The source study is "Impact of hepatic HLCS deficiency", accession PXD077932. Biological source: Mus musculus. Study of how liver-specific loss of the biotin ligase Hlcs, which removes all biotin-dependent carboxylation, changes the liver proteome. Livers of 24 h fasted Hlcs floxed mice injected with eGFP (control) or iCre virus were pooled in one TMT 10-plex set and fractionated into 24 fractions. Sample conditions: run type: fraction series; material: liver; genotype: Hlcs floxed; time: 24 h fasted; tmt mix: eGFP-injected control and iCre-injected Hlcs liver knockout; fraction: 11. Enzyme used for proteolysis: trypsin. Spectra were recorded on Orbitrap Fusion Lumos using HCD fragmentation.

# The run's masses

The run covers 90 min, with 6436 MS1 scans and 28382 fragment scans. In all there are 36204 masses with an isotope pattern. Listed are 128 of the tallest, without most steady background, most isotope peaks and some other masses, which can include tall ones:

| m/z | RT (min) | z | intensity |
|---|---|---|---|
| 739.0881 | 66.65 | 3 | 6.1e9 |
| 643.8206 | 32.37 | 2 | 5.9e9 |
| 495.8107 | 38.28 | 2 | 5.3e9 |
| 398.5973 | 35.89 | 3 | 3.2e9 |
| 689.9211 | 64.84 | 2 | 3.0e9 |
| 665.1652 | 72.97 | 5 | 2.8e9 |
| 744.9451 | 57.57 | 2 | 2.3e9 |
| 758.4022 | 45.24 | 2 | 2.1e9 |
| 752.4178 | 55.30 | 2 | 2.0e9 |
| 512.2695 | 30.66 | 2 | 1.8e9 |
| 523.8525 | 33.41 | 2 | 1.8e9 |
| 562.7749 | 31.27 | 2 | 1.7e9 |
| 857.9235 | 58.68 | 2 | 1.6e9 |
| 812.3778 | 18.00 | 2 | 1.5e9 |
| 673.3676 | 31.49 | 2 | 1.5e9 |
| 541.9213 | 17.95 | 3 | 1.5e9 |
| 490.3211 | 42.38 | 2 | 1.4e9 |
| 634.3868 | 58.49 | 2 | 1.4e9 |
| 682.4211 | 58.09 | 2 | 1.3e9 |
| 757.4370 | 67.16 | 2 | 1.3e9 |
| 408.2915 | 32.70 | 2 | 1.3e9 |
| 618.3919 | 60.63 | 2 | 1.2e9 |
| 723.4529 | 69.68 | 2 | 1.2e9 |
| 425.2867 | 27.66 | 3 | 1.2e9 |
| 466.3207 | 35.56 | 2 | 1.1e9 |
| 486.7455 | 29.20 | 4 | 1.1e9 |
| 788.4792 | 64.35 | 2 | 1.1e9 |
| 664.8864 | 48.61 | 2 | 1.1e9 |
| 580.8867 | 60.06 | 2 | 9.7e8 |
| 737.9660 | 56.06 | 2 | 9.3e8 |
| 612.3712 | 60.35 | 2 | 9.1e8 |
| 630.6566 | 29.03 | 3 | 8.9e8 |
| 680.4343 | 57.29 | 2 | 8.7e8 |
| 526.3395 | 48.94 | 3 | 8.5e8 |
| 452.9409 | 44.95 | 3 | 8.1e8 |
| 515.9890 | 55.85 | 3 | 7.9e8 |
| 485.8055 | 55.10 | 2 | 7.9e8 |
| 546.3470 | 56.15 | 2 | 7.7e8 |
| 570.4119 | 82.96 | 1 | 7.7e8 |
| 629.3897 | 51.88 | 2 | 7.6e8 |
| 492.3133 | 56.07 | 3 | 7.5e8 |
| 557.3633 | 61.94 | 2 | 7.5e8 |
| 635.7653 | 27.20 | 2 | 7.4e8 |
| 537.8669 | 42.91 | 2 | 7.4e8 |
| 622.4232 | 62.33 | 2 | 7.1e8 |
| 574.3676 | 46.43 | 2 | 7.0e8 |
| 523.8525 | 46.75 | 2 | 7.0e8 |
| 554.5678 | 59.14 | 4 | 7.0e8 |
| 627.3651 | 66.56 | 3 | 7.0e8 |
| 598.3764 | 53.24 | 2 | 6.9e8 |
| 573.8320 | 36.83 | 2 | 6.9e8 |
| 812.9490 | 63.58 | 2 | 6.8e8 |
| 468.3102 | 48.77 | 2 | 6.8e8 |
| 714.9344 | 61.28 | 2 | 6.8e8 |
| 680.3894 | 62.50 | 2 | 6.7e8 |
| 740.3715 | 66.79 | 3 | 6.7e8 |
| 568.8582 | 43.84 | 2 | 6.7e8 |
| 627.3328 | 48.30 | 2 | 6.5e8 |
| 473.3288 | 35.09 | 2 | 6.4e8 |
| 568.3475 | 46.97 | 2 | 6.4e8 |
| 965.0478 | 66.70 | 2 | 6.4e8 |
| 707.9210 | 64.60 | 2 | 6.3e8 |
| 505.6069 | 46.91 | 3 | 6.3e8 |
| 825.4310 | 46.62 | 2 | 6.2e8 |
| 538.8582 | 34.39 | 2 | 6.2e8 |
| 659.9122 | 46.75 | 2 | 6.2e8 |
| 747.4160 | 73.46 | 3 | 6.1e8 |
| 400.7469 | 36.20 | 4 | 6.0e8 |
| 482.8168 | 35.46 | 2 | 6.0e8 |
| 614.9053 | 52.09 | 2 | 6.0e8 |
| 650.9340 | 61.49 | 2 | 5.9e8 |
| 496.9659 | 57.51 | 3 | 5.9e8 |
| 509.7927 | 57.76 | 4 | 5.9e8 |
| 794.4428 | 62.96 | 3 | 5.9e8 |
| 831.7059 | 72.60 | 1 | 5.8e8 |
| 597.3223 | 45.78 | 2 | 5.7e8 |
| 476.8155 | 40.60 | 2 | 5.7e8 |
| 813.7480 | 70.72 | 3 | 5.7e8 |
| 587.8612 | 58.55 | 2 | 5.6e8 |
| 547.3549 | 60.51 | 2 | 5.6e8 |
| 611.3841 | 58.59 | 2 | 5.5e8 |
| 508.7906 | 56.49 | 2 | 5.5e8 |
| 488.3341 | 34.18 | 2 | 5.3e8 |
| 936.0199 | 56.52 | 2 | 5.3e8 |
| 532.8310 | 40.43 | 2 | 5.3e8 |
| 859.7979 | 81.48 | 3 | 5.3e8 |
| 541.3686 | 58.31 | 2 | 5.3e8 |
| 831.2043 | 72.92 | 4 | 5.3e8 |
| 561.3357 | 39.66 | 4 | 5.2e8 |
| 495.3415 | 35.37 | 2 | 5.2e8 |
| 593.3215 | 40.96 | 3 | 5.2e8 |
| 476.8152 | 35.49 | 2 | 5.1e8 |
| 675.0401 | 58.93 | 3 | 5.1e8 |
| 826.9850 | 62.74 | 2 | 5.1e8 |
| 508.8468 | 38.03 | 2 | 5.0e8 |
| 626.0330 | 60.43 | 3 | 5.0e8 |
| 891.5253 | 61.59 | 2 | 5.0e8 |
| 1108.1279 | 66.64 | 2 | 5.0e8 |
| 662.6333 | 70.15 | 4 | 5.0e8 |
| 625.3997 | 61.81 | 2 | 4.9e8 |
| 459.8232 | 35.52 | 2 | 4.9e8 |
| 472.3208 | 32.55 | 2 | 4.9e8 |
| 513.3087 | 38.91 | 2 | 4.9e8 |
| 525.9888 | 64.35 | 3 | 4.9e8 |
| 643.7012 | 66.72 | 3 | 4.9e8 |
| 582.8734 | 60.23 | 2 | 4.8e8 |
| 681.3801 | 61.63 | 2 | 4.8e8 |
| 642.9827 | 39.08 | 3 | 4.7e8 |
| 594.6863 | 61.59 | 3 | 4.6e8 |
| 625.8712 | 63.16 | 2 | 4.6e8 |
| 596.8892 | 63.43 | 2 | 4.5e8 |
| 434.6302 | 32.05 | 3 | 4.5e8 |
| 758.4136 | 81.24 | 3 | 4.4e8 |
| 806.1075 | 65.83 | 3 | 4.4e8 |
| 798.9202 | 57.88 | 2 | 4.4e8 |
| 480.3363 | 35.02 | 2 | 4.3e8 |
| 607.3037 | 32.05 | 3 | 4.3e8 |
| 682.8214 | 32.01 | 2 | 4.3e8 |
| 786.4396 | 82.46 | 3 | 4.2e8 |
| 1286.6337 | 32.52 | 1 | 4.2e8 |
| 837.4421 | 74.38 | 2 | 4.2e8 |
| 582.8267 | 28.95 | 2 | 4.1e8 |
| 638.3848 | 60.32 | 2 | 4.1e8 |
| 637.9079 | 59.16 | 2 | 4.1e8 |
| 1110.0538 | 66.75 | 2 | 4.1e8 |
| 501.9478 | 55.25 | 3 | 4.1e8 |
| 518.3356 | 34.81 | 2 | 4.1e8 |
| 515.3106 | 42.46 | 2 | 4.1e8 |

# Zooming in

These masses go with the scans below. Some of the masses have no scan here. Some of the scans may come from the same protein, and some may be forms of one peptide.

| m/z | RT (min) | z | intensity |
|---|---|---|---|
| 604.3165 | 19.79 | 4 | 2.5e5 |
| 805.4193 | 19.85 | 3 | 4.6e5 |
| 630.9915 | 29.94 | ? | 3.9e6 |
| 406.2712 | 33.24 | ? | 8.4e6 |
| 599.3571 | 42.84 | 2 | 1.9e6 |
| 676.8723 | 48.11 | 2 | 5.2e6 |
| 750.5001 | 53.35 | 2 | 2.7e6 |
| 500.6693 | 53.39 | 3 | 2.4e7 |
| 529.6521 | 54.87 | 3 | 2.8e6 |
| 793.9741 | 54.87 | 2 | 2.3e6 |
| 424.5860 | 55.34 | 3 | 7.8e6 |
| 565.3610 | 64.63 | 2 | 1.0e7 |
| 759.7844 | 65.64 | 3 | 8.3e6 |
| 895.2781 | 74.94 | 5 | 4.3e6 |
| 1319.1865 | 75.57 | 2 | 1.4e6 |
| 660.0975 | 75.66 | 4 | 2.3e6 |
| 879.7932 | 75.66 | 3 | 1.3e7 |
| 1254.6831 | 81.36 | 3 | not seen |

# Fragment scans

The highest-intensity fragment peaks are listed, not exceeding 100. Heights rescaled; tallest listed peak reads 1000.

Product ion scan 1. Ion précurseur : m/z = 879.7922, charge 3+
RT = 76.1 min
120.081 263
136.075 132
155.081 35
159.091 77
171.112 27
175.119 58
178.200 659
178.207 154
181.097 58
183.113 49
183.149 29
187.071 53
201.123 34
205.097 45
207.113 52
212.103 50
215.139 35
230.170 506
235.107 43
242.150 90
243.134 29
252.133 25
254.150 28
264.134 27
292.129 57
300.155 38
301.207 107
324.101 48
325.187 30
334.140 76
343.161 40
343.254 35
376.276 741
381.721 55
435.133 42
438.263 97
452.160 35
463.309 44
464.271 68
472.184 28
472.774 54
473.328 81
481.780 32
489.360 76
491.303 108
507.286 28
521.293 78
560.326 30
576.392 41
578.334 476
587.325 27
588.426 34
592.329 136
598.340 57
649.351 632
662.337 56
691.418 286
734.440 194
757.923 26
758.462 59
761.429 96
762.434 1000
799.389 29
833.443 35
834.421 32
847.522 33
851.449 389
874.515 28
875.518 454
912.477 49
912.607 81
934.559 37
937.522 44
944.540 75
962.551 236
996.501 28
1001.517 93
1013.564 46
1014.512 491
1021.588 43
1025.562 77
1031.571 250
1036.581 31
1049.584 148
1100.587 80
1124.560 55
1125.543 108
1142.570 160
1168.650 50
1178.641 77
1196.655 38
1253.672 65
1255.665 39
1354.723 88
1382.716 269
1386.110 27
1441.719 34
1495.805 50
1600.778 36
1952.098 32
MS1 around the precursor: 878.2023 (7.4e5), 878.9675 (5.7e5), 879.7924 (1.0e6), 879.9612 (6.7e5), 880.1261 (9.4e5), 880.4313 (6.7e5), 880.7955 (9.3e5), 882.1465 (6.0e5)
Possible sequences: {"[TMT6plex]-AYGAGLLSSFGELQYC[Carbamidomethyl]LSDK[TMT6plex]": 0.99}
Annotation: 762.43 is b6, 376.28 is y1, 649.35 is b5, 230.17 is whole tag, 1014.51 is y6, 578.33 is y3, 875.52 is b7, 851.45 is y5, 691.42 is y4, 1382.72 is b12, 120.08 is imm(F), 1031.57 is b9-H2O, 962.55 is b8, 734.44 is a6, 1142.57 is y7, 1049.58 is b9, 592.33 is b4, 136.08 is imm(Y), 1125.54 is y7-NH3, 491.30 is y2, 301.21 is b1, 242.15 is int. LQ, 1354.72 is a12, 521.29 is b3, 1178.64 is b10-H2O, 334.14 is int. FGE, 944.54 is b8-H2O, 464.27 is b2, 1253.67 is b11, 292.13 is int. QY, 1124.56 is y7-H2O, 187.07 is int. GE, 207.11 is int. SF-CO, 1168.65 is a10, 1495.81 is b13, 183.11 is int. LS-H2O, 324.10 is int. YC[Carbamidomethyl], 205.10 is int. FG, 235.11 is int. SF, 1021.59 is a9, 1255.67 is y8, 300.16 is int. GEL, 1196.66 is b10, 934.56 is a8, 833.44 is y5-H2O, 452.16 is int. QYC[Carbamidomethyl], 215.14 is int. EL-CO, 201.12 is int. LS, 1441.72 is y10, 847.52 is a7, 834.42 is y5-NH3, 560.33 is y3-H2O, 243.13 is int. EL, 996.50 is y6-H2O, 171.11 is int. GL, 264.13 is int. QY-CO

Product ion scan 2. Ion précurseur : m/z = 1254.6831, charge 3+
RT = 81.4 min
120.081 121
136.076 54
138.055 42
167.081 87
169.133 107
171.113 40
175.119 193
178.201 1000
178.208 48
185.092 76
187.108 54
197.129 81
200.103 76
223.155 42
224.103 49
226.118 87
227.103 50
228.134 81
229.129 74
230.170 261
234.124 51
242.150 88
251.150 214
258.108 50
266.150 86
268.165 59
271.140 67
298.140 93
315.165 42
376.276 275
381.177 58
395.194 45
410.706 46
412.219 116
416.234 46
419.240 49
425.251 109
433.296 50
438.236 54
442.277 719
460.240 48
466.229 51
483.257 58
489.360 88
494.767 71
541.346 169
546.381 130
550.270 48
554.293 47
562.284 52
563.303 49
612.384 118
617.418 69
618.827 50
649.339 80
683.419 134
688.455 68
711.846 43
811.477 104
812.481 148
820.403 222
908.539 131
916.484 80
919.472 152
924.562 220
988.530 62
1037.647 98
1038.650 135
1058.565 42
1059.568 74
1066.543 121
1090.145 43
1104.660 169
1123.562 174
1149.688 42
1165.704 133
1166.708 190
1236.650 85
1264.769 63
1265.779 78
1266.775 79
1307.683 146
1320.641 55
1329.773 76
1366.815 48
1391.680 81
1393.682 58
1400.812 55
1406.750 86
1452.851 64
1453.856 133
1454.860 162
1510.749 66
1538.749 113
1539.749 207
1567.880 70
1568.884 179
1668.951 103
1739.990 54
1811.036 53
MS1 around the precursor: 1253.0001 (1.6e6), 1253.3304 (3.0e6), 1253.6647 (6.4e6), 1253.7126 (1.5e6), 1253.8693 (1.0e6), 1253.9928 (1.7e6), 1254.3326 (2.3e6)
Possible sequences: {"[TMT6plex]-DAFQEVFGLAVVVGEAGQSNIAPQPVGYAAGLK[TMT6plex] selected as M+1": 0.98}
Annotation: 376.28 is y1, 230.17 is whole tag, 820.40 is b5, 1123.56 is b8, 1104.66 is y9, 919.47 is b6, 1307.68 is b10, 908.54 is y7, 546.38 is y3, 120.08 is imm(F), 1066.54 is b7, 242.15 is int. GLA, 489.36 is y2, 1406.75 is b11, 1236.65 is b9, 1329.77 is y11, 200.10 is int. AAG, 617.42 is y4, 688.46 is y5, 1400.81 is y12, 136.08 is imm(Y), 258.11 is int. GEA, 563.30 is b3, 416.23 is b2, 315.17 is int. SNI

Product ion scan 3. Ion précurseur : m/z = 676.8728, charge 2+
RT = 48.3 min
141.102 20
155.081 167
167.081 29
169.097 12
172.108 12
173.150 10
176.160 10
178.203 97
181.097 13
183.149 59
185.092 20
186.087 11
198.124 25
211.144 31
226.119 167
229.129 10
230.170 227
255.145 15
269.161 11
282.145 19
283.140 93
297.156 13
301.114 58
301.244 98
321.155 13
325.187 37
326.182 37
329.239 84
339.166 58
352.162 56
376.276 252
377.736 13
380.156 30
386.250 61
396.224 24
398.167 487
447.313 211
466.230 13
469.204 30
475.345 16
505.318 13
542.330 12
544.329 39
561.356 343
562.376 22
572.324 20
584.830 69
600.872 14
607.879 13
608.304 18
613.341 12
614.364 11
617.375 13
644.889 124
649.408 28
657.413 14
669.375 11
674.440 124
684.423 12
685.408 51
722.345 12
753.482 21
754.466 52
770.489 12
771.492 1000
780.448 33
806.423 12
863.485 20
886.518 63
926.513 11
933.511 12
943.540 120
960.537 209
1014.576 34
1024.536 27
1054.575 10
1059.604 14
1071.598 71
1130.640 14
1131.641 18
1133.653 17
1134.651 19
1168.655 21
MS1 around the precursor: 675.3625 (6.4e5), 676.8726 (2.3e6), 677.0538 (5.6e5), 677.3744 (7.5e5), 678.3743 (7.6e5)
Possible sequences: {"[Acetyl]-AAPGAGDPLNAK[TMT6plex]": 0.99}
Annotation: 771.49 is y5, 398.17 is int. PGAGD, 561.36 is y3, 376.28 is y1, 230.17 is whole tag, 447.31 is y2, 155.08 is int. PG, 226.12 is int. APG, 674.44 is y4, 943.54 is y7, 283.14 is int. PGAG, 1071.60 is y9, 584.83 is y10++, 886.52 is y6, 183.15 is int. PL-CO, 339.17 is b4, 301.11 is int. GAGD, 754.47 is y5-NH3, 544.33 is y3-NH3, 325.19 is int. PLN, 1014.58 is y8, 211.14 is int. PL, 167.08 is b2-H2O, 396.22 is int. PLNA, 1168.66 is y10, 141.10 is int. AP-CO, 185.09 is b2, 282.15 is b3, 657.41 is y4-NH3, 297.16 is int. APGA, 321.16 is b4-H2O, 169.10 is int. AP, 926.51 is y7-NH3, 186.09 is int. NA, 1054.58 is y9-NH3

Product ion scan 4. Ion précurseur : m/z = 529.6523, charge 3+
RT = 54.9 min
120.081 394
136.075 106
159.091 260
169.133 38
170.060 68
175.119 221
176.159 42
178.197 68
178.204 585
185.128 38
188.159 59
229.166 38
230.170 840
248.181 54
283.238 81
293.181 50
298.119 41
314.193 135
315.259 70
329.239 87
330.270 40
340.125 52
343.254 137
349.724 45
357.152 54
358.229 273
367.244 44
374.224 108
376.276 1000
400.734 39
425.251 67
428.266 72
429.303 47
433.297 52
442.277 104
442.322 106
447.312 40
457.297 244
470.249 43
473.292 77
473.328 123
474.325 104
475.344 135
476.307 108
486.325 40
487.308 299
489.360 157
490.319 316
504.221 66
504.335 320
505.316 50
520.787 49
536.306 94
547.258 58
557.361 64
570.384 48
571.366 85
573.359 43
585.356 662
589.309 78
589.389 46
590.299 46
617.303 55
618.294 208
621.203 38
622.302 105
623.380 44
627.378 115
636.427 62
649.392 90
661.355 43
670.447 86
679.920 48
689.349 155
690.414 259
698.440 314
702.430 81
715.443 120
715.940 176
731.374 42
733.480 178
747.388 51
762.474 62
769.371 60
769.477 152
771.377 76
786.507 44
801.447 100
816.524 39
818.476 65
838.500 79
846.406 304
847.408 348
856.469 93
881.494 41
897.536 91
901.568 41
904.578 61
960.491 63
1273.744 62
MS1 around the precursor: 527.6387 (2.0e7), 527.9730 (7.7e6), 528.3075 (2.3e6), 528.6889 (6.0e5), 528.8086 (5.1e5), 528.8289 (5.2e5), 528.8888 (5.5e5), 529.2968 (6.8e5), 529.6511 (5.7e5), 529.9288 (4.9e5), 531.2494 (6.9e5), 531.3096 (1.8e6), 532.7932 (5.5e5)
Possible sequences: {"[TMT6plex]-QVQLAQWQK[TMT6plex]": 0.99}
Annotation: 376.28 is y1, 230.17 is whole tag, 585.36 is b3, 504.34 is y2, 698.44 is b4, 487.31 is y2-NH3, 358.23 is b1, 159.09 is imm(W), 690.41 is y3, 457.30 is b2, 769.48 is b5, 801.45 is y4-NH3, 897.54 is b6, 670.45 is a4, 818.48 is y4, 557.36 is a3, 429.30 is a2, 486.33 is y2-H2O

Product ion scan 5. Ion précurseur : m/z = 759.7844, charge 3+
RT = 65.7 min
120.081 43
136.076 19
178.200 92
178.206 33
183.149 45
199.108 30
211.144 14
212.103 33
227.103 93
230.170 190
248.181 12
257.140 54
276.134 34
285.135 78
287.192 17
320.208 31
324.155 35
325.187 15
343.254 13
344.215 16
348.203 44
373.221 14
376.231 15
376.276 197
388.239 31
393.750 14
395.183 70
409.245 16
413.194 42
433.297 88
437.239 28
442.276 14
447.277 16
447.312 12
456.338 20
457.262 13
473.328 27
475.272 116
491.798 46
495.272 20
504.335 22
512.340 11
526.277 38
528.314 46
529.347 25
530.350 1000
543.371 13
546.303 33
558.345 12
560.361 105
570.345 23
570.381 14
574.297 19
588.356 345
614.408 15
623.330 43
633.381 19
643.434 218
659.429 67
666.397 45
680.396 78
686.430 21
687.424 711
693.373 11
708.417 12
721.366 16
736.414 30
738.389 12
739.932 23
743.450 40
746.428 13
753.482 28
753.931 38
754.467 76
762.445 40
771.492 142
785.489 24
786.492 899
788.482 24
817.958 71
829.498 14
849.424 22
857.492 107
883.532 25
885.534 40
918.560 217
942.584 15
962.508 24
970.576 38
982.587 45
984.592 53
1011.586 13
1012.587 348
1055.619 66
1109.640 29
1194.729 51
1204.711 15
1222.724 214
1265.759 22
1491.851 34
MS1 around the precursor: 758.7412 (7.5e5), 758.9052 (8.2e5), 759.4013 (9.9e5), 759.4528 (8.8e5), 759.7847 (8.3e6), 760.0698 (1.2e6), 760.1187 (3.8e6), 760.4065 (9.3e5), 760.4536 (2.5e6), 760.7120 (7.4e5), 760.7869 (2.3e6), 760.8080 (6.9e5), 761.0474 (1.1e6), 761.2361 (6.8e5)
Possible sequences: {"[TMT6plex]-GTSIVVPEPLHFQLPGK[TMT6plex]": 0.99}
Annotation: 530.35 is y3, 786.49 is b6, 687.42 is b5, 1012.59 is b8, 588.36 is b4, 643.43 is y4, 918.56 is y6, 1222.72 is b10, 376.28 is y1, 230.17 is whole tag, 771.49 is y5, 475.27 is b3, 560.36 is a4, 227.10 is int. PE, 433.30 is y2, 285.14 is int. HF, 680.40 is b11++, 754.47 is y5-NH3, 817.96 is b13++, 659.43 is a5, 1055.62 is y7, 257.14 is int. HF-CO, 984.59 is a8, 1194.73 is a10, 528.31 is y7++, 183.15 is int. PL-CO, 348.20 is int. PLH, 623.33 is int. PLHFQ, 120.08 is imm(F), 413.19 is int. HFQ, 526.28 is int. LHFQ, 753.93 is b12++, 324.16 is int. PEP, 276.13 is int. FQ, 1491.85 is y11, 388.24 is b2, 736.41 is int. PLHFQL, 199.11 is int. PE-CO, 1109.64 is b9, 437.24 is int. PEPL, 570.35 is b4-H2O, 1265.76 is y9, 495.27 is int. PLHF, 574.30 is int. PEPLH, 633.38 is y9++, 287.19 is b1, 447.28 is a3, 721.37 is int. PEPLHF, 1204.71 is b10-H2O, 211.14 is int. PL, 746.43 is y11++, 457.26 is b3-H2O, 512.34 is y3-H2O

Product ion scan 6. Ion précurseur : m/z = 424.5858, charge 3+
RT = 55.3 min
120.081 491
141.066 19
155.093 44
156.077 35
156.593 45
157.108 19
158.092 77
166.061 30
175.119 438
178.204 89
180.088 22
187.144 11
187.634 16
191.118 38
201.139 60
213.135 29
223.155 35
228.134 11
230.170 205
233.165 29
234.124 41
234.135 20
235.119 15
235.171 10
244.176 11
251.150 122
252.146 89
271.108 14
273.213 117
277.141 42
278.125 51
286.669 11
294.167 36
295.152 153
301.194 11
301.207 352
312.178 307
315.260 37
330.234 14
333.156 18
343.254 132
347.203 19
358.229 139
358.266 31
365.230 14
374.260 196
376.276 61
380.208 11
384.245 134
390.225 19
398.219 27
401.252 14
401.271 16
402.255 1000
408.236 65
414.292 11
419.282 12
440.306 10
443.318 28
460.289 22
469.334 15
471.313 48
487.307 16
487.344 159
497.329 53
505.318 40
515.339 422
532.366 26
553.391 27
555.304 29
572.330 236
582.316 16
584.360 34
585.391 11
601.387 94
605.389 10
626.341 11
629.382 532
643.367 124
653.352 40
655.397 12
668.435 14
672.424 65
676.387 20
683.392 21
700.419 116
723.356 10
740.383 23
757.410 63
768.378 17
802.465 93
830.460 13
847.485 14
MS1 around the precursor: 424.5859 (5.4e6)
Possible sequences: {"[TMT6plex]-ATLNAFLHR": 0.99}
Annotation: 402.26 is b2, 629.38 is b4, 120.08 is imm(F), 175.12 is y1, 515.34 is b3, 301.21 is b1, 312.18 is y2, 572.33 is y4, 230.17 is whole tag, 374.26 is a2, 487.34 is a3, 295.15 is y2-NH3, 384.25 is b2-H2O, 643.37 is y5, 251.15 is int. LH, 273.21 is a1, 700.42 is b5, 601.39 is a4, 158.09 is y1-NH3, 408.24 is y3-NH3, 672.42 is a5, 757.41 is y6, 497.33 is b3-H2O, 156.59 is y2++, 294.17 is y2-H2O, 223.16 is int. LH-CO, 213.14 is y3++, 555.30 is y4-NH3, 398.22 is int. FLH, 740.38 is y6-NH3, 683.39 is b5-NH3, 157.11 is y1-H2O, 333.16 is int. NAF, 847.49 is b6, 830.46 is b6-NH3, 286.67 is y4++, 626.34 is y5-NH3, 228.13 is int. LN

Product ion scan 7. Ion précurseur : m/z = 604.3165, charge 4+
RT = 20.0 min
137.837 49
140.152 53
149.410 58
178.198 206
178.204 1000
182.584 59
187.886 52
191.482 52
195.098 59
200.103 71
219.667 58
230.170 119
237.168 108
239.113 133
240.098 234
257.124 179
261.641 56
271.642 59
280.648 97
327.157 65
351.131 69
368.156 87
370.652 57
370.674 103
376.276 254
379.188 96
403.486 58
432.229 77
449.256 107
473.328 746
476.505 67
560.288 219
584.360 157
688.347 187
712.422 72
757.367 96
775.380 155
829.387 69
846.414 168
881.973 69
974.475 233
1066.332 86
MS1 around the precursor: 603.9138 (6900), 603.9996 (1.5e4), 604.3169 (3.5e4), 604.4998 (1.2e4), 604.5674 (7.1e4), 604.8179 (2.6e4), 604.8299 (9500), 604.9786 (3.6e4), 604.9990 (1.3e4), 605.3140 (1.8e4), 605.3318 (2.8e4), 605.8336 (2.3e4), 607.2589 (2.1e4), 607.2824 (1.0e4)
Possible sequences: {"[TMT6plex]-DSQQSAQQQQQQAQQPK[TMT6plex]": 0.99}
Annotation: 473.33 is y2, 376.28 is y1, 974.48 is b7, 560.29 is b3, 688.35 is b4, 257.12 is int. QQ, 846.41 is b6, 584.36 is y3-NH3, 775.38 is b5, 230.17 is whole tag, 237.17 is y2++, 757.37 is b5-H2O, 432.23 is b2, 712.42 is y4-NH3, 200.10 is int. AQ, 829.39 is b6-NH3

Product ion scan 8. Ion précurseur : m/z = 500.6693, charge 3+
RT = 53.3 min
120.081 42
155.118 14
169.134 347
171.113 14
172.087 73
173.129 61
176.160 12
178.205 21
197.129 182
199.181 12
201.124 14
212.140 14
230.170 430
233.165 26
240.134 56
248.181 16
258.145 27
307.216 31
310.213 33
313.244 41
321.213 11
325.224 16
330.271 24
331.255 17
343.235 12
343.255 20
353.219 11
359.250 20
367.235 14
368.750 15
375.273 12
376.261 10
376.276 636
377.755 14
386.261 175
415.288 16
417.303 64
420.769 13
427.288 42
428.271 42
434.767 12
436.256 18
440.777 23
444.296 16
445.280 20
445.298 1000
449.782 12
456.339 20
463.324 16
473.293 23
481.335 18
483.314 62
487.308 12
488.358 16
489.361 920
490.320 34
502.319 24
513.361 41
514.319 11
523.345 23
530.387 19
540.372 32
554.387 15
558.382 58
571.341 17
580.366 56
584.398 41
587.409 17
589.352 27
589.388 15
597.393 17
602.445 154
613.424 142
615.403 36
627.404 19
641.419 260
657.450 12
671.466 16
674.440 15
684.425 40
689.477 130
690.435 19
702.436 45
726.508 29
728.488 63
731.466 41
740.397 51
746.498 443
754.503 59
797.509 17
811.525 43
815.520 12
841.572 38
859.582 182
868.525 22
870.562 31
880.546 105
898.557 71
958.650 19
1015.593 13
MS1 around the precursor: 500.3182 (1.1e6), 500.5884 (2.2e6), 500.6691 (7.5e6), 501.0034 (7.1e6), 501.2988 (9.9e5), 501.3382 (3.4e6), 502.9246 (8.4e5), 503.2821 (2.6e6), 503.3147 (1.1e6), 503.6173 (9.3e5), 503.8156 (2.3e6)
Possible sequences: {"SK[TMT6plex]PVLGSIIK[TMT6plex]": 0.99}
Annotation: 445.30 is b2, 489.36 is y2, 376.28 is y1, 746.50 is y5, 230.17 is whole tag, 169.13 is int. PV-CO, 641.42 is b4, 859.58 is y6, 197.13 is int. PV, 602.45 is y3, 613.42 is a4, 689.48 is y4, 880.55 is b7-H2O, 898.56 is b7, 417.30 is a2, 728.49 is y5-H2O, 173.13 is int. SI-CO, 754.50 is b5, 240.13 is int. LGS-H2O, 811.53 is b6, 427.29 is b2-H2O, 428.27 is b2-NH3, 841.57 is y6-H2O, 310.21 is int. PVL, 870.56 is a7, 726.51 is a5, 258.15 is int. LGS, 440.78 is b7-H2O++, 359.25 is y1-NH3, 958.65 is y7, 671.47 is y4-H2O, 554.39 is int. K[TMT6plex]PV, 368.75 is b5-H2O++, 171.11 is int. LG, 201.12 is int. SI, 367.24 is int. PVLG, 377.76 is b5++, 449.78 is b7++, 321.21 is b4++

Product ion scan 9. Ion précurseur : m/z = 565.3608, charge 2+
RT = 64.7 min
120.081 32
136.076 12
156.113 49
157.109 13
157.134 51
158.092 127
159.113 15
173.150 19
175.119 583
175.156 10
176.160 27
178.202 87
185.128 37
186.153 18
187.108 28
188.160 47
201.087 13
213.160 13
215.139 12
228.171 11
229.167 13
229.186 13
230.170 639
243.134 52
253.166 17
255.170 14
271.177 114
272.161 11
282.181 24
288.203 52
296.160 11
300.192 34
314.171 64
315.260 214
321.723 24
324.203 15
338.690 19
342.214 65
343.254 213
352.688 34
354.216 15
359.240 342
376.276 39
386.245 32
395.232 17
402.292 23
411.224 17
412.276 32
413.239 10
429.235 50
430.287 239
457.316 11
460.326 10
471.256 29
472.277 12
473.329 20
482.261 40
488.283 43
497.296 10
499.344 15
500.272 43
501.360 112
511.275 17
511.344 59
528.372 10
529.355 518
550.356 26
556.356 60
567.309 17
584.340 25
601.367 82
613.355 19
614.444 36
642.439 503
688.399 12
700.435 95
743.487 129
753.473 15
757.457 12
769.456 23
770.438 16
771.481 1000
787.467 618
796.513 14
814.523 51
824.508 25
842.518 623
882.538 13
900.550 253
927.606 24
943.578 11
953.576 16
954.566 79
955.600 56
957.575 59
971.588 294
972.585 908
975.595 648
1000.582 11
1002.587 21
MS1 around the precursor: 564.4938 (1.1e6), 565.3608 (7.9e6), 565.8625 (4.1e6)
Possible sequences: {"[TMT6plex]-ISVLEALR": 0.99}
Annotation: 771.48 is b5, 230.17 is whole tag, 842.52 is b6, 787.47 is y7, 175.12 is y1, 529.36 is b3, 642.44 is b4, 359.24 is y3, 430.29 is b2, 315.26 is a1, 343.25 is b1, 743.49 is a5, 158.09 is y1-NH3, 271.18 is y2-NH3, 501.36 is a3, 700.44 is y6, 601.37 is y5, 342.21 is y3-NH3, 314.17 is int. LEA, 556.36 is prec-H2O++, 511.34 is b3-H2O, 955.60 is b7, 243.13 is int. LE, 288.20 is y2, 814.52 is a6, 157.13 is int. AL-CO, 429.24 is int. SVLE, 488.28 is y4, 185.13 is int. AL, 614.44 is a4, 300.19 is int. SVL, 412.28 is b2-H2O, 471.26 is y4-NH3, 187.11 is int. SV, 584.34 is y5-NH3, 824.51 is b6-H2O, 927.61 is a7, 282.18 is int. SVL-H2O, 402.29 is a2, 769.46 is y7-H2O, 770.44 is y7-NH3, 753.47 is b5-H2O, 159.11 is int. SV-CO, 157.11 is y1-H2O, 201.09 is int. EA, 213.16 is int. VL, 215.14 is int. LE-CO, 296.16 is int. LEA-H2O, 413.24 is int. VLEA

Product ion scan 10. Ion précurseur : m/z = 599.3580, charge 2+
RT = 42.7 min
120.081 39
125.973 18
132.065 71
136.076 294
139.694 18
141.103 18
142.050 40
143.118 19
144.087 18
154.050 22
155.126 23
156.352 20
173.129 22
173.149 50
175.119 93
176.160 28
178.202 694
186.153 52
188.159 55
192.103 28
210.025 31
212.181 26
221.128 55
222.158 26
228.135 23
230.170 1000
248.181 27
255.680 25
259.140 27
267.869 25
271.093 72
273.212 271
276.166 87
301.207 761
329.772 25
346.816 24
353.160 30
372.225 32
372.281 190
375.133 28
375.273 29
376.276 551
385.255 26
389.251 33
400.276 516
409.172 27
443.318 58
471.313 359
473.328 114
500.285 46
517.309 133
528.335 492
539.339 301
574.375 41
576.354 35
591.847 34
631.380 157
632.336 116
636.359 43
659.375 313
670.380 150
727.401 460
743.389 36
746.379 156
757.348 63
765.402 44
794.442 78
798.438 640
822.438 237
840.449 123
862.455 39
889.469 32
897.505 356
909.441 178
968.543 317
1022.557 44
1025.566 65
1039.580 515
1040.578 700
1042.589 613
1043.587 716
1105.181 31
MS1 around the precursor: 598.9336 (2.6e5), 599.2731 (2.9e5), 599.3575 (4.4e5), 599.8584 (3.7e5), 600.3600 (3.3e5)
Possible sequences: {"[TMT6plex]-AVAGMYK[TMT6plex]": 0.99}
Annotation: 230.17 is whole tag, 301.21 is b1, 798.44 is y5, 376.28 is y1, 400.28 is b2, 528.34 is b4, 727.40 is y4, 471.31 is b3, 897.51 is y6, 659.38 is b5, 539.34 is y2, 136.08 is imm(Y), 273.21 is a1, 822.44 is b6, 372.28 is a2, 631.38 is a5, 670.38 is y3, 794.44 is a6, 443.32 is a3, 228.14 is int. VAG

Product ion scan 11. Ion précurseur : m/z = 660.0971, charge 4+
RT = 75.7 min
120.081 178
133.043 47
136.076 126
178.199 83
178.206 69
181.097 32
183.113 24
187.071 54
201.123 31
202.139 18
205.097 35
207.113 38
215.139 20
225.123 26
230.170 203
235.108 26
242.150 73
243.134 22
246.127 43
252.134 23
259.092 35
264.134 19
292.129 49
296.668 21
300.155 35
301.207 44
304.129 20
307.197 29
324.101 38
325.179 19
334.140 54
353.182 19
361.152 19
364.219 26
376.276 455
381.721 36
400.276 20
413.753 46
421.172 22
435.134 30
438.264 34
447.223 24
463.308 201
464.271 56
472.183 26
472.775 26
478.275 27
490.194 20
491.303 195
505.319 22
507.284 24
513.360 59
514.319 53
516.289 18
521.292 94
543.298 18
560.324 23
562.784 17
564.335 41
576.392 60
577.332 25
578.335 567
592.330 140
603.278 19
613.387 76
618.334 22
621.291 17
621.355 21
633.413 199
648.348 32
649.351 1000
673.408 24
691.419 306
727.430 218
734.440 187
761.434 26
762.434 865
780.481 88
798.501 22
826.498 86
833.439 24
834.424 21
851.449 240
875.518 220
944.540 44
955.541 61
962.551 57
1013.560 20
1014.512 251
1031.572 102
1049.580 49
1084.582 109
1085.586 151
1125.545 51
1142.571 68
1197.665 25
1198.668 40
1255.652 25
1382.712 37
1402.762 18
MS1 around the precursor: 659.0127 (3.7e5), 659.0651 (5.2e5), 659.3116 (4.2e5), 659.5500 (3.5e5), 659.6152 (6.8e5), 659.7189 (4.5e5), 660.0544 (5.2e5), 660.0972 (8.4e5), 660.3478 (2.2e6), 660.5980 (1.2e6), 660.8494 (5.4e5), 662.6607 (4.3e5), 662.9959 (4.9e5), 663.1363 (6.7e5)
Same neutral mass as scan 1, at another charge and at about the same time. Shared peaks include scan 1's y1, y2, y3, y4, y5, y6, y7 and y8.
Possible sequences: {"[TMT6plex]-AYGAGLLSSFGELQYC[Carbamidomethyl]LSDK[TMT6plex]": 0.99}
Annotation: 649.35 is b5, 762.43 is b6, 578.34 is y3, 376.28 is y1, 691.42 is y4, 1014.51 is y6, 851.45 is y5, 875.52 is b7, 230.17 is whole tag, 491.30 is y2, 734.44 is a6, 120.08 is imm(F), 592.33 is b4, 136.08 is imm(Y), 1031.57 is b9-H2O, 521.29 is b3, 242.15 is int. LQ, 1142.57 is y7, 962.55 is b8, 464.27 is b2, 187.07 is int. GE, 334.14 is int. FGE, 1125.55 is y7-NH3, 292.13 is int. QY, 1049.58 is b9, 133.04 is imm(C(cam)), 944.54 is b8-H2O, 301.21 is b1, 564.34 is a4, 207.11 is int. SF-CO, 324.10 is int. YC[Carbamidomethyl], 1382.71 is b12, 205.10 is int. FG, 300.16 is int. GEL, 201.12 is int. LS, 225.12 is int. EL-H2O, 235.11 is int. SF, 1255.65 is y8, 183.11 is int. LS-H2O, 447.22 is int. FGEL, 673.41 is y4-H2O, 833.44 is y5-H2O, 560.32 is y3-H2O, 421.17 is int. SFGE, 243.13 is int. EL, 834.42 is y5-NH3, 621.36 is a5, 215.14 is int. EL-CO, 361.15 is int. C[Carbamidomethyl]LS, 264.13 is int. QY-CO, 562.78 is y7-H2O++

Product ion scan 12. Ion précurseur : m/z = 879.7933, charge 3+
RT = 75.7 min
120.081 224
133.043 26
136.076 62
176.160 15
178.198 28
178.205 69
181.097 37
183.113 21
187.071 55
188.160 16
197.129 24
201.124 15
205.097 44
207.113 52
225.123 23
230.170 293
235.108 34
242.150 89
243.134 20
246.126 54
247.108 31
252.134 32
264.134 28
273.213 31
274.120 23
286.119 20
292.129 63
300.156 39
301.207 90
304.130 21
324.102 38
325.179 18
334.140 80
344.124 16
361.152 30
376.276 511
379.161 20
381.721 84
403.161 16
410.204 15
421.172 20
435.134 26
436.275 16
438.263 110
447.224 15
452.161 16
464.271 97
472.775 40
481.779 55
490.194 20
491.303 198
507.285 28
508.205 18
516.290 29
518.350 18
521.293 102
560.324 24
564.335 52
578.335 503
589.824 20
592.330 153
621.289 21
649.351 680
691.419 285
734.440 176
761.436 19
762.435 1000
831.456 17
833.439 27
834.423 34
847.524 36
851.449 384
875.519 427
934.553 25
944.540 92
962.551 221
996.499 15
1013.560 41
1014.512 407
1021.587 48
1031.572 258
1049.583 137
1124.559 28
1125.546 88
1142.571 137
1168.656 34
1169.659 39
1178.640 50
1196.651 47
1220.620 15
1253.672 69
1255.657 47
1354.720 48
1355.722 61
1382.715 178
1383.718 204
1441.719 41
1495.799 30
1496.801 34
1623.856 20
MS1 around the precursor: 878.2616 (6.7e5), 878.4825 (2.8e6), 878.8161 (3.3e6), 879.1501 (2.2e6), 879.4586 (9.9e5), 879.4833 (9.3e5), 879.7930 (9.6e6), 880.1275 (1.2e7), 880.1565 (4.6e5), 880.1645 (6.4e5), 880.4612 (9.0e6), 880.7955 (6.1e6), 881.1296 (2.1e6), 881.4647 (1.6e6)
The same neutral mass as scan 11, in a different charge state and at about the same time. Shared peaks include that scan's y1, y2, y3, y4, y5, y6, y7 and y8.
Possible sequences: {"[TMT6plex]-AYGAGLLSSFGELQYC[Carbamidomethyl]LSDK[TMT6plex]": 0.99}
Annotation: 762.44 is b6, 649.35 is b5, 376.28 is y1, 578.34 is y3, 875.52 is b7, 1014.51 is y6, 851.45 is y5, 230.17 is whole tag, 691.42 is y4, 1031.57 is b9-H2O, 120.08 is imm(F), 962.55 is b8, 1383.72 is b12 isotope, 491.30 is y2, 1382.72 is b12, 734.44 is a6, 592.33 is b4, 1142.57 is y7, 1049.58 is b9, 521.29 is b3, 464.27 is b2, 944.54 is b8-H2O, 301.21 is b1, 242.15 is int. LQ, 1125.55 is y7-NH3, 334.14 is int. FGE, 1253.67 is b11, 292.13 is int. QY, 136.08 is imm(Y), 1355.72 is a12 isotope, 187.07 is int. GE, 246.13 is int. C[Carbamidomethyl]L-CO, 564.34 is a4, 207.11 is int. SF-CO, 1178.64 is b10-H2O, 1354.72 is a12, 1021.59 is a9, 1255.66 is y8, 1196.65 is b10, 205.10 is int. FG, 1441.72 is y10, 300.16 is int. GEL, 1169.66 is a10 isotope, 324.10 is int. YC[Carbamidomethyl], 847.52 is a7, 1168.66 is a10, 1496.80 is b13 isotope, 834.42 is y5-NH3, 235.11 is int. SF, 273.21 is a1, 1495.80 is b13, 361.15 is int. C[Carbamidomethyl]LS, 1124.56 is y7-H2O, 264.13 is int. QY-CO, 833.44 is y5-H2O, 133.04 is imm(C(cam)), 934.55 is a8, 560.32 is y3-H2O, 225.12 is int. EL-H2O, 274.12 is int. C[Carbamidomethyl]L, 183.11 is int. LS-H2O, 1623.86 is b14, 379.16 is int. SSFG, 243.13 is int. EL, 421.17 is int. SFGE, 452.16 is int. QYC[Carbamidomethyl], 436.28 is a2, 447.22 is int. FGEL, 996.50 is y6-H2O, 201.12 is int. LS

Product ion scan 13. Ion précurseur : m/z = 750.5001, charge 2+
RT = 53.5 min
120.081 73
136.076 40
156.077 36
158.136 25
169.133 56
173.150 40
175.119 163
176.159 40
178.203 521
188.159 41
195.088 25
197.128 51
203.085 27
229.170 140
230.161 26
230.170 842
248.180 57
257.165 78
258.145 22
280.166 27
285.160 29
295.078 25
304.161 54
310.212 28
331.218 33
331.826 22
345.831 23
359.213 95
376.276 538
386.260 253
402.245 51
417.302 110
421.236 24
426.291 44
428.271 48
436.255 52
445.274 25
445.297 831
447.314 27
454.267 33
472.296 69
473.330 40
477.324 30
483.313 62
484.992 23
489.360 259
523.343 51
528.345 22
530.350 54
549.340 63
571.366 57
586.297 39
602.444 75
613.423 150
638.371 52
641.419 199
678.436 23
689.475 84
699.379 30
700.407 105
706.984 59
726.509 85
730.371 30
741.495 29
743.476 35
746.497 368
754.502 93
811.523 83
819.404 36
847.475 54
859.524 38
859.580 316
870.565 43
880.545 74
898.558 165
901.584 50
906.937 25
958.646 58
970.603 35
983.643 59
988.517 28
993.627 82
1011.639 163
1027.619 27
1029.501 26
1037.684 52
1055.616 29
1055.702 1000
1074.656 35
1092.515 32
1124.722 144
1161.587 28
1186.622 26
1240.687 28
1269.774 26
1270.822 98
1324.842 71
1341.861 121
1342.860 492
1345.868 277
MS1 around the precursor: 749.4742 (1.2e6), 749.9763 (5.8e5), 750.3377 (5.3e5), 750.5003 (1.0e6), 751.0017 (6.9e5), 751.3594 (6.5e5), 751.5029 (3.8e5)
The same neutral mass as scan 8, in a different charge state and at about the same time. Shared peaks include scan 8's b7, y1, y2, y3, y4, y5, y6 and y7.
Possible sequences: {"SK[TMT6plex]PVLGSIIK[TMT6plex]": 0.99}
Annotation: 1055.70 is y8, 230.17 is whole tag, 445.30 is b2, 376.28 is y1, 746.50 is y5, 859.58 is y6, 489.36 is y2, 641.42 is b4, 898.56 is b7, 1011.64 is b8, 613.42 is a4, 1124.72 is b9, 417.30 is a2, 754.50 is b5, 726.51 is a5, 689.48 is y4, 811.52 is b6, 993.63 is b8-H2O, 602.44 is y3, 880.55 is b7-H2O, 983.64 is a8, 706.98 is y9++, 958.65 is y7, 169.13 is int. PV-CO, 1037.68 is y8-H2O, 197.13 is int. PV, 428.27 is b2-NH3, 870.57 is a7, 454.27 is int. PVLGS, 741.50 is prec-H2O++, 310.21 is int. PVL, 258.15 is int. LGS

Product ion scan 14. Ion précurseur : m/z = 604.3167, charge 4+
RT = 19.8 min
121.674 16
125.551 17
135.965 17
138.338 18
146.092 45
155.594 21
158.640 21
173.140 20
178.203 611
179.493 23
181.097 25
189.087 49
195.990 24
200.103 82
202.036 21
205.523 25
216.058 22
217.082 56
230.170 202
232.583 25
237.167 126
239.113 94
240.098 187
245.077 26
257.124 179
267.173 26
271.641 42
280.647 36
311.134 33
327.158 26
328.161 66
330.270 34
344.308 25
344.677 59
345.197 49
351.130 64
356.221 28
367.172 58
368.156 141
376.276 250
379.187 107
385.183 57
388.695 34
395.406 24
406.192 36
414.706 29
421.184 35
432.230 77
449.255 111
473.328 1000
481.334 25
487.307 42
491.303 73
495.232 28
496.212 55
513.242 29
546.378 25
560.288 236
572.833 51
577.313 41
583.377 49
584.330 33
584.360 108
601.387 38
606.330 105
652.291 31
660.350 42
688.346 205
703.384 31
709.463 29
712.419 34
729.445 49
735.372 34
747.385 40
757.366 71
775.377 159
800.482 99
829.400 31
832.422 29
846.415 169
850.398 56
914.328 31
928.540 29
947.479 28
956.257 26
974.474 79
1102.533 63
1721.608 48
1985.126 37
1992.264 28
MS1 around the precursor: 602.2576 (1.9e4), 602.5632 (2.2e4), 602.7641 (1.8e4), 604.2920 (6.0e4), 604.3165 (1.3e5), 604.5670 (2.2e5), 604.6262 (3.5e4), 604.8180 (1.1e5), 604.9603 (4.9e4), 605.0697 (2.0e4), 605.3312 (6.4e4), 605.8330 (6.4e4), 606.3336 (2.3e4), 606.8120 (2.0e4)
Same precursor as scan 7 and at about the same time. Shared peaks include that scan's b3, b4, b5, b6, b7, y1, y2 and y2++.
Possible sequences: {"[TMT6plex]-DSQQSAQQQQQQAQQPK[TMT6plex]": 0.99}
Annotation: 473.33 is y2, 376.28 is y1, 560.29 is b3, 688.35 is b4, 230.17 is whole tag, 257.12 is int. QQ, 846.42 is b6, 775.38 is b5, 237.17 is y2++, 584.36 is y3-NH3, 800.48 is y5, 200.10 is int. AQ, 974.47 is b7, 432.23 is b2, 757.37 is b5-H2O, 328.16 is int. AQQ, 1102.53 is b8, 385.18 is int. QQQ, 583.38 is y3-H2O, 729.45 is y4, 345.20 is b1, 660.35 is a4, 747.39 is a5, 601.39 is y3, 712.42 is y4-NH3, 928.54 is y6, 513.24 is int. QQQQ

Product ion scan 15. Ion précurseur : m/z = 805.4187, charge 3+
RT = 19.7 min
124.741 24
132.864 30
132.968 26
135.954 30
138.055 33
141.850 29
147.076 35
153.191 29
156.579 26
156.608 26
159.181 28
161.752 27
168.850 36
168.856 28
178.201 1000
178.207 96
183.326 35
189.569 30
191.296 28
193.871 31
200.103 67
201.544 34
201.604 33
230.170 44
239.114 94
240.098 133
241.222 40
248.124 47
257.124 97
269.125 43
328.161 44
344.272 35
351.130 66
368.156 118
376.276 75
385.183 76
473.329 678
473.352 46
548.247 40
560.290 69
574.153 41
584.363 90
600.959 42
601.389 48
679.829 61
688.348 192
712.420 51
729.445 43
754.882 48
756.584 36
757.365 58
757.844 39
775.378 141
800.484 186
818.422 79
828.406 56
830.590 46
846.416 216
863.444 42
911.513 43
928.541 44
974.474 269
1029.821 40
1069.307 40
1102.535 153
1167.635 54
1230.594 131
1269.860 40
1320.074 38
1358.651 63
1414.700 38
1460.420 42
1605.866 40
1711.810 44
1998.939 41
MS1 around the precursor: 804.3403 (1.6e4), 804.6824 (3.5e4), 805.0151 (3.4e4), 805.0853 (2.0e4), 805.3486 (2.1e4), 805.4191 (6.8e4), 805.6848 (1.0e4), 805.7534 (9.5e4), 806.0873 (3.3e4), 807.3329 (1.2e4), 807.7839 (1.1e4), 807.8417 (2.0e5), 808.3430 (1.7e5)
The same neutral mass as scan 7, at another charge and at about the same time. The peaks in common include scan 7's b3, b4, b5, b6, b7, y1 and y2.
Possible sequences: {"[TMT6plex]-DSQQSAQQQQQQAQQPK[TMT6plex]": 0.99}
Annotation: 473.33 is y2, 974.47 is b7, 846.42 is b6, 688.35 is b4, 800.48 is y5, 1102.54 is b8, 775.38 is b5, 1230.59 is b9, 257.12 is int. QQ, 584.36 is y3-NH3, 818.42 is a6, 385.18 is int. QQQ, 376.28 is y1, 560.29 is b3, 200.10 is int. AQ, 1358.65 is b10, 757.37 is b5-H2O, 828.41 is b6-H2O, 1167.64 is y8-NH3, 712.42 is y4-NH3, 601.39 is y3, 928.54 is y6, 328.16 is int. AQQ, 230.17 is whole tag, 729.45 is y4, 911.51 is y6-NH3

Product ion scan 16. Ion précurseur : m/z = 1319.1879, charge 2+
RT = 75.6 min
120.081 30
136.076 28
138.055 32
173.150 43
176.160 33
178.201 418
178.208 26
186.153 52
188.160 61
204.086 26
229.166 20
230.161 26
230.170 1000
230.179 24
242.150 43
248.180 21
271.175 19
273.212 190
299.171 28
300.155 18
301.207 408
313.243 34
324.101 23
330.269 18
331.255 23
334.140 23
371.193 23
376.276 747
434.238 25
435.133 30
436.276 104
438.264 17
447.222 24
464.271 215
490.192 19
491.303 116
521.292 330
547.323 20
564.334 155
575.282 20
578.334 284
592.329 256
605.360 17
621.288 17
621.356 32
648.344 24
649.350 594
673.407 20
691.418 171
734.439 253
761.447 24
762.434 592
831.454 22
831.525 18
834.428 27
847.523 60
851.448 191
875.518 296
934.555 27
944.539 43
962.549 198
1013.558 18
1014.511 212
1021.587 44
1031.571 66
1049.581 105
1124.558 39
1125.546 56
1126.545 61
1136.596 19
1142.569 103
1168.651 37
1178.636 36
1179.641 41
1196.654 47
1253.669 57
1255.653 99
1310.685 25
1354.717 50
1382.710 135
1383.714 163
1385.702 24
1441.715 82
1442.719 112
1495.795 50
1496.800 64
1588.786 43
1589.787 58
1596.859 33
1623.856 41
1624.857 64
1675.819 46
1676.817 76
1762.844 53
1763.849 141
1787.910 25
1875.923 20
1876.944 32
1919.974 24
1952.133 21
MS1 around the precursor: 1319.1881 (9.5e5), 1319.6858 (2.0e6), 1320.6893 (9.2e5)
Same neutral mass as scan 11, in a different charge state and at about the same time. Recurring here: that scan's y1, y2, y3, y4, y5, y6, y7 and y8.
Possible sequences: {"[TMT6plex]-AYGAGLLSSFGELQYC[Carbamidomethyl]LSDK[TMT6plex]": 0.99}
Annotation: 230.17 is whole tag, 376.28 is y1, 649.35 is b5, 762.43 is b6, 301.21 is b1, 521.29 is b3, 875.52 is b7, 578.33 is y3, 592.33 is b4, 734.44 is a6, 464.27 is b2, 1014.51 is y6, 962.55 is b8, 851.45 is y5, 273.21 is a1, 691.42 is y4, 1383.71 is b12 isotope, 564.33 is a4, 1382.71 is b12, 491.30 is y2, 1442.72 is y10 isotope, 1049.58 is b9, 436.28 is a2, 1142.57 is y7, 1255.65 is y8, 1441.72 is y10, 1676.82 is y12 isotope, 1031.57 is b9-H2O, 1496.80 is b13 isotope, 1624.86 is b14 isotope, 1126.55 is y7-NH3 isotope, 847.52 is a7, 1589.79 is y11 isotope, 1253.67 is b11, 1125.55 is y7-NH3, 1762.84 is y13, 1495.80 is b13, 1354.72 is a12, 1196.65 is b10, 1675.82 is y12, 1021.59 is a9, 242.15 is int. LQ, 944.54 is b8-H2O, 1588.79 is y11, 1623.86 is b14, 1179.64 is b10-H2O isotope, 1124.56 is y7-H2O, 1168.65 is a10, 1178.64 is b10-H2O, 621.36 is a5, 120.08 is imm(F), 299.17 is int. GAGL, 136.08 is imm(Y), 834.43 is y5-NH3, 934.56 is a8, 447.22 is int. FGEL, 371.19 is int. ELQ, 324.10 is int. YC[Carbamidomethyl], 334.14 is int. FGE, 1875.92 is y14, 673.41 is y4-H2O, 300.16 is int. GEL

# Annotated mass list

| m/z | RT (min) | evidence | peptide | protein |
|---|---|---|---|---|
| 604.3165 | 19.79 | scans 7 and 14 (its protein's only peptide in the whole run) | [TMT6plex]-DSQQSAQQQQQQAQQPK[TMT6plex] | Ccnk (rests on one peptide) |
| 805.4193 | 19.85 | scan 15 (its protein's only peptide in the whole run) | [TMT6plex]-DSQQSAQQQQQQAQQPK[TMT6plex] | Ccnk (rests on one peptide) |
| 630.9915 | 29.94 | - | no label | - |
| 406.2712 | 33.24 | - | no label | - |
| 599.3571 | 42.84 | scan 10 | [TMT6plex]-AVAGMYK[TMT6plex] | Prrc1 |
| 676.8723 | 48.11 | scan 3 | [Acetyl]-AAPGAGDPLNAK[TMT6plex] | Coa3 |
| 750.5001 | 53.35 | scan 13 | SK[TMT6plex]PVLGSIIK[TMT6plex] | Pah |
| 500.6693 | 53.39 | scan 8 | SK[TMT6plex]PVLGSIIK[TMT6plex] | Pah |
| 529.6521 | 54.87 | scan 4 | [TMT6plex]-QVQLAQWQK[TMT6plex] | Coa3 |
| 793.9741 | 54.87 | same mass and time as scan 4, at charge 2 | [TMT6plex]-QVQLAQWQK[TMT6plex] | Coa3 |
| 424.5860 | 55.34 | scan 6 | [TMT6plex]-ATLNAFLHR | Atad3a |
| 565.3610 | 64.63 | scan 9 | [TMT6plex]-ISVLEALR | Atad3a |
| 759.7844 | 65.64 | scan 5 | [TMT6plex]-GTSIVVPEPLHFQLPGK[TMT6plex] | Ufsp2 |
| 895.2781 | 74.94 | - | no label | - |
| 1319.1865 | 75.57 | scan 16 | [TMT6plex]-AYGAGLLSSFGELQYC[Carbamidomethyl]LSDK[TMT6plex] | Pah |
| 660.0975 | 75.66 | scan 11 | [TMT6plex]-AYGAGLLSSFGELQYC[Carbamidomethyl]LSDK[TMT6plex] | Pah |
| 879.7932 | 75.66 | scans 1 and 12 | [TMT6plex]-AYGAGLLSSFGELQYC[Carbamidomethyl]LSDK[TMT6plex] | Pah |
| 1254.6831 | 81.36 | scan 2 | [TMT6plex]-DAFQEVFGLAVVVGEAGQSNIAPQPVGYAAGLK[TMT6plex] selected as M+1 | Prrc1 |

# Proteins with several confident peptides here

- Scans 1, 8, 11, 12, 13 and 16: 2 peptides of Phenylalanine-4-hydroxylase (Pah, P16331). These scans cover residues 87-96 and 342-361 of its 453 residues.
- Scans 2 and 10: 2 peptides of Protein PRRC1 (Prrc1, Q3UPH1). These scans cover residues 273-305 and 429-435 of its 443 residues.
- Scans 3 and 4: 2 peptides of Cytochrome c oxidase assembly factor 3 homolog, mitochondrial (Coa3, Q9D2R6). These scans cover residues 2-13 and 40-48 of its 108 residues.
- Scans 6 and 9: 2 peptides of ATPase family AAA domain-containing protein 3A (Atad3a, Q925I1). These scans cover residues 290-297 and 430-438 of its 591 residues.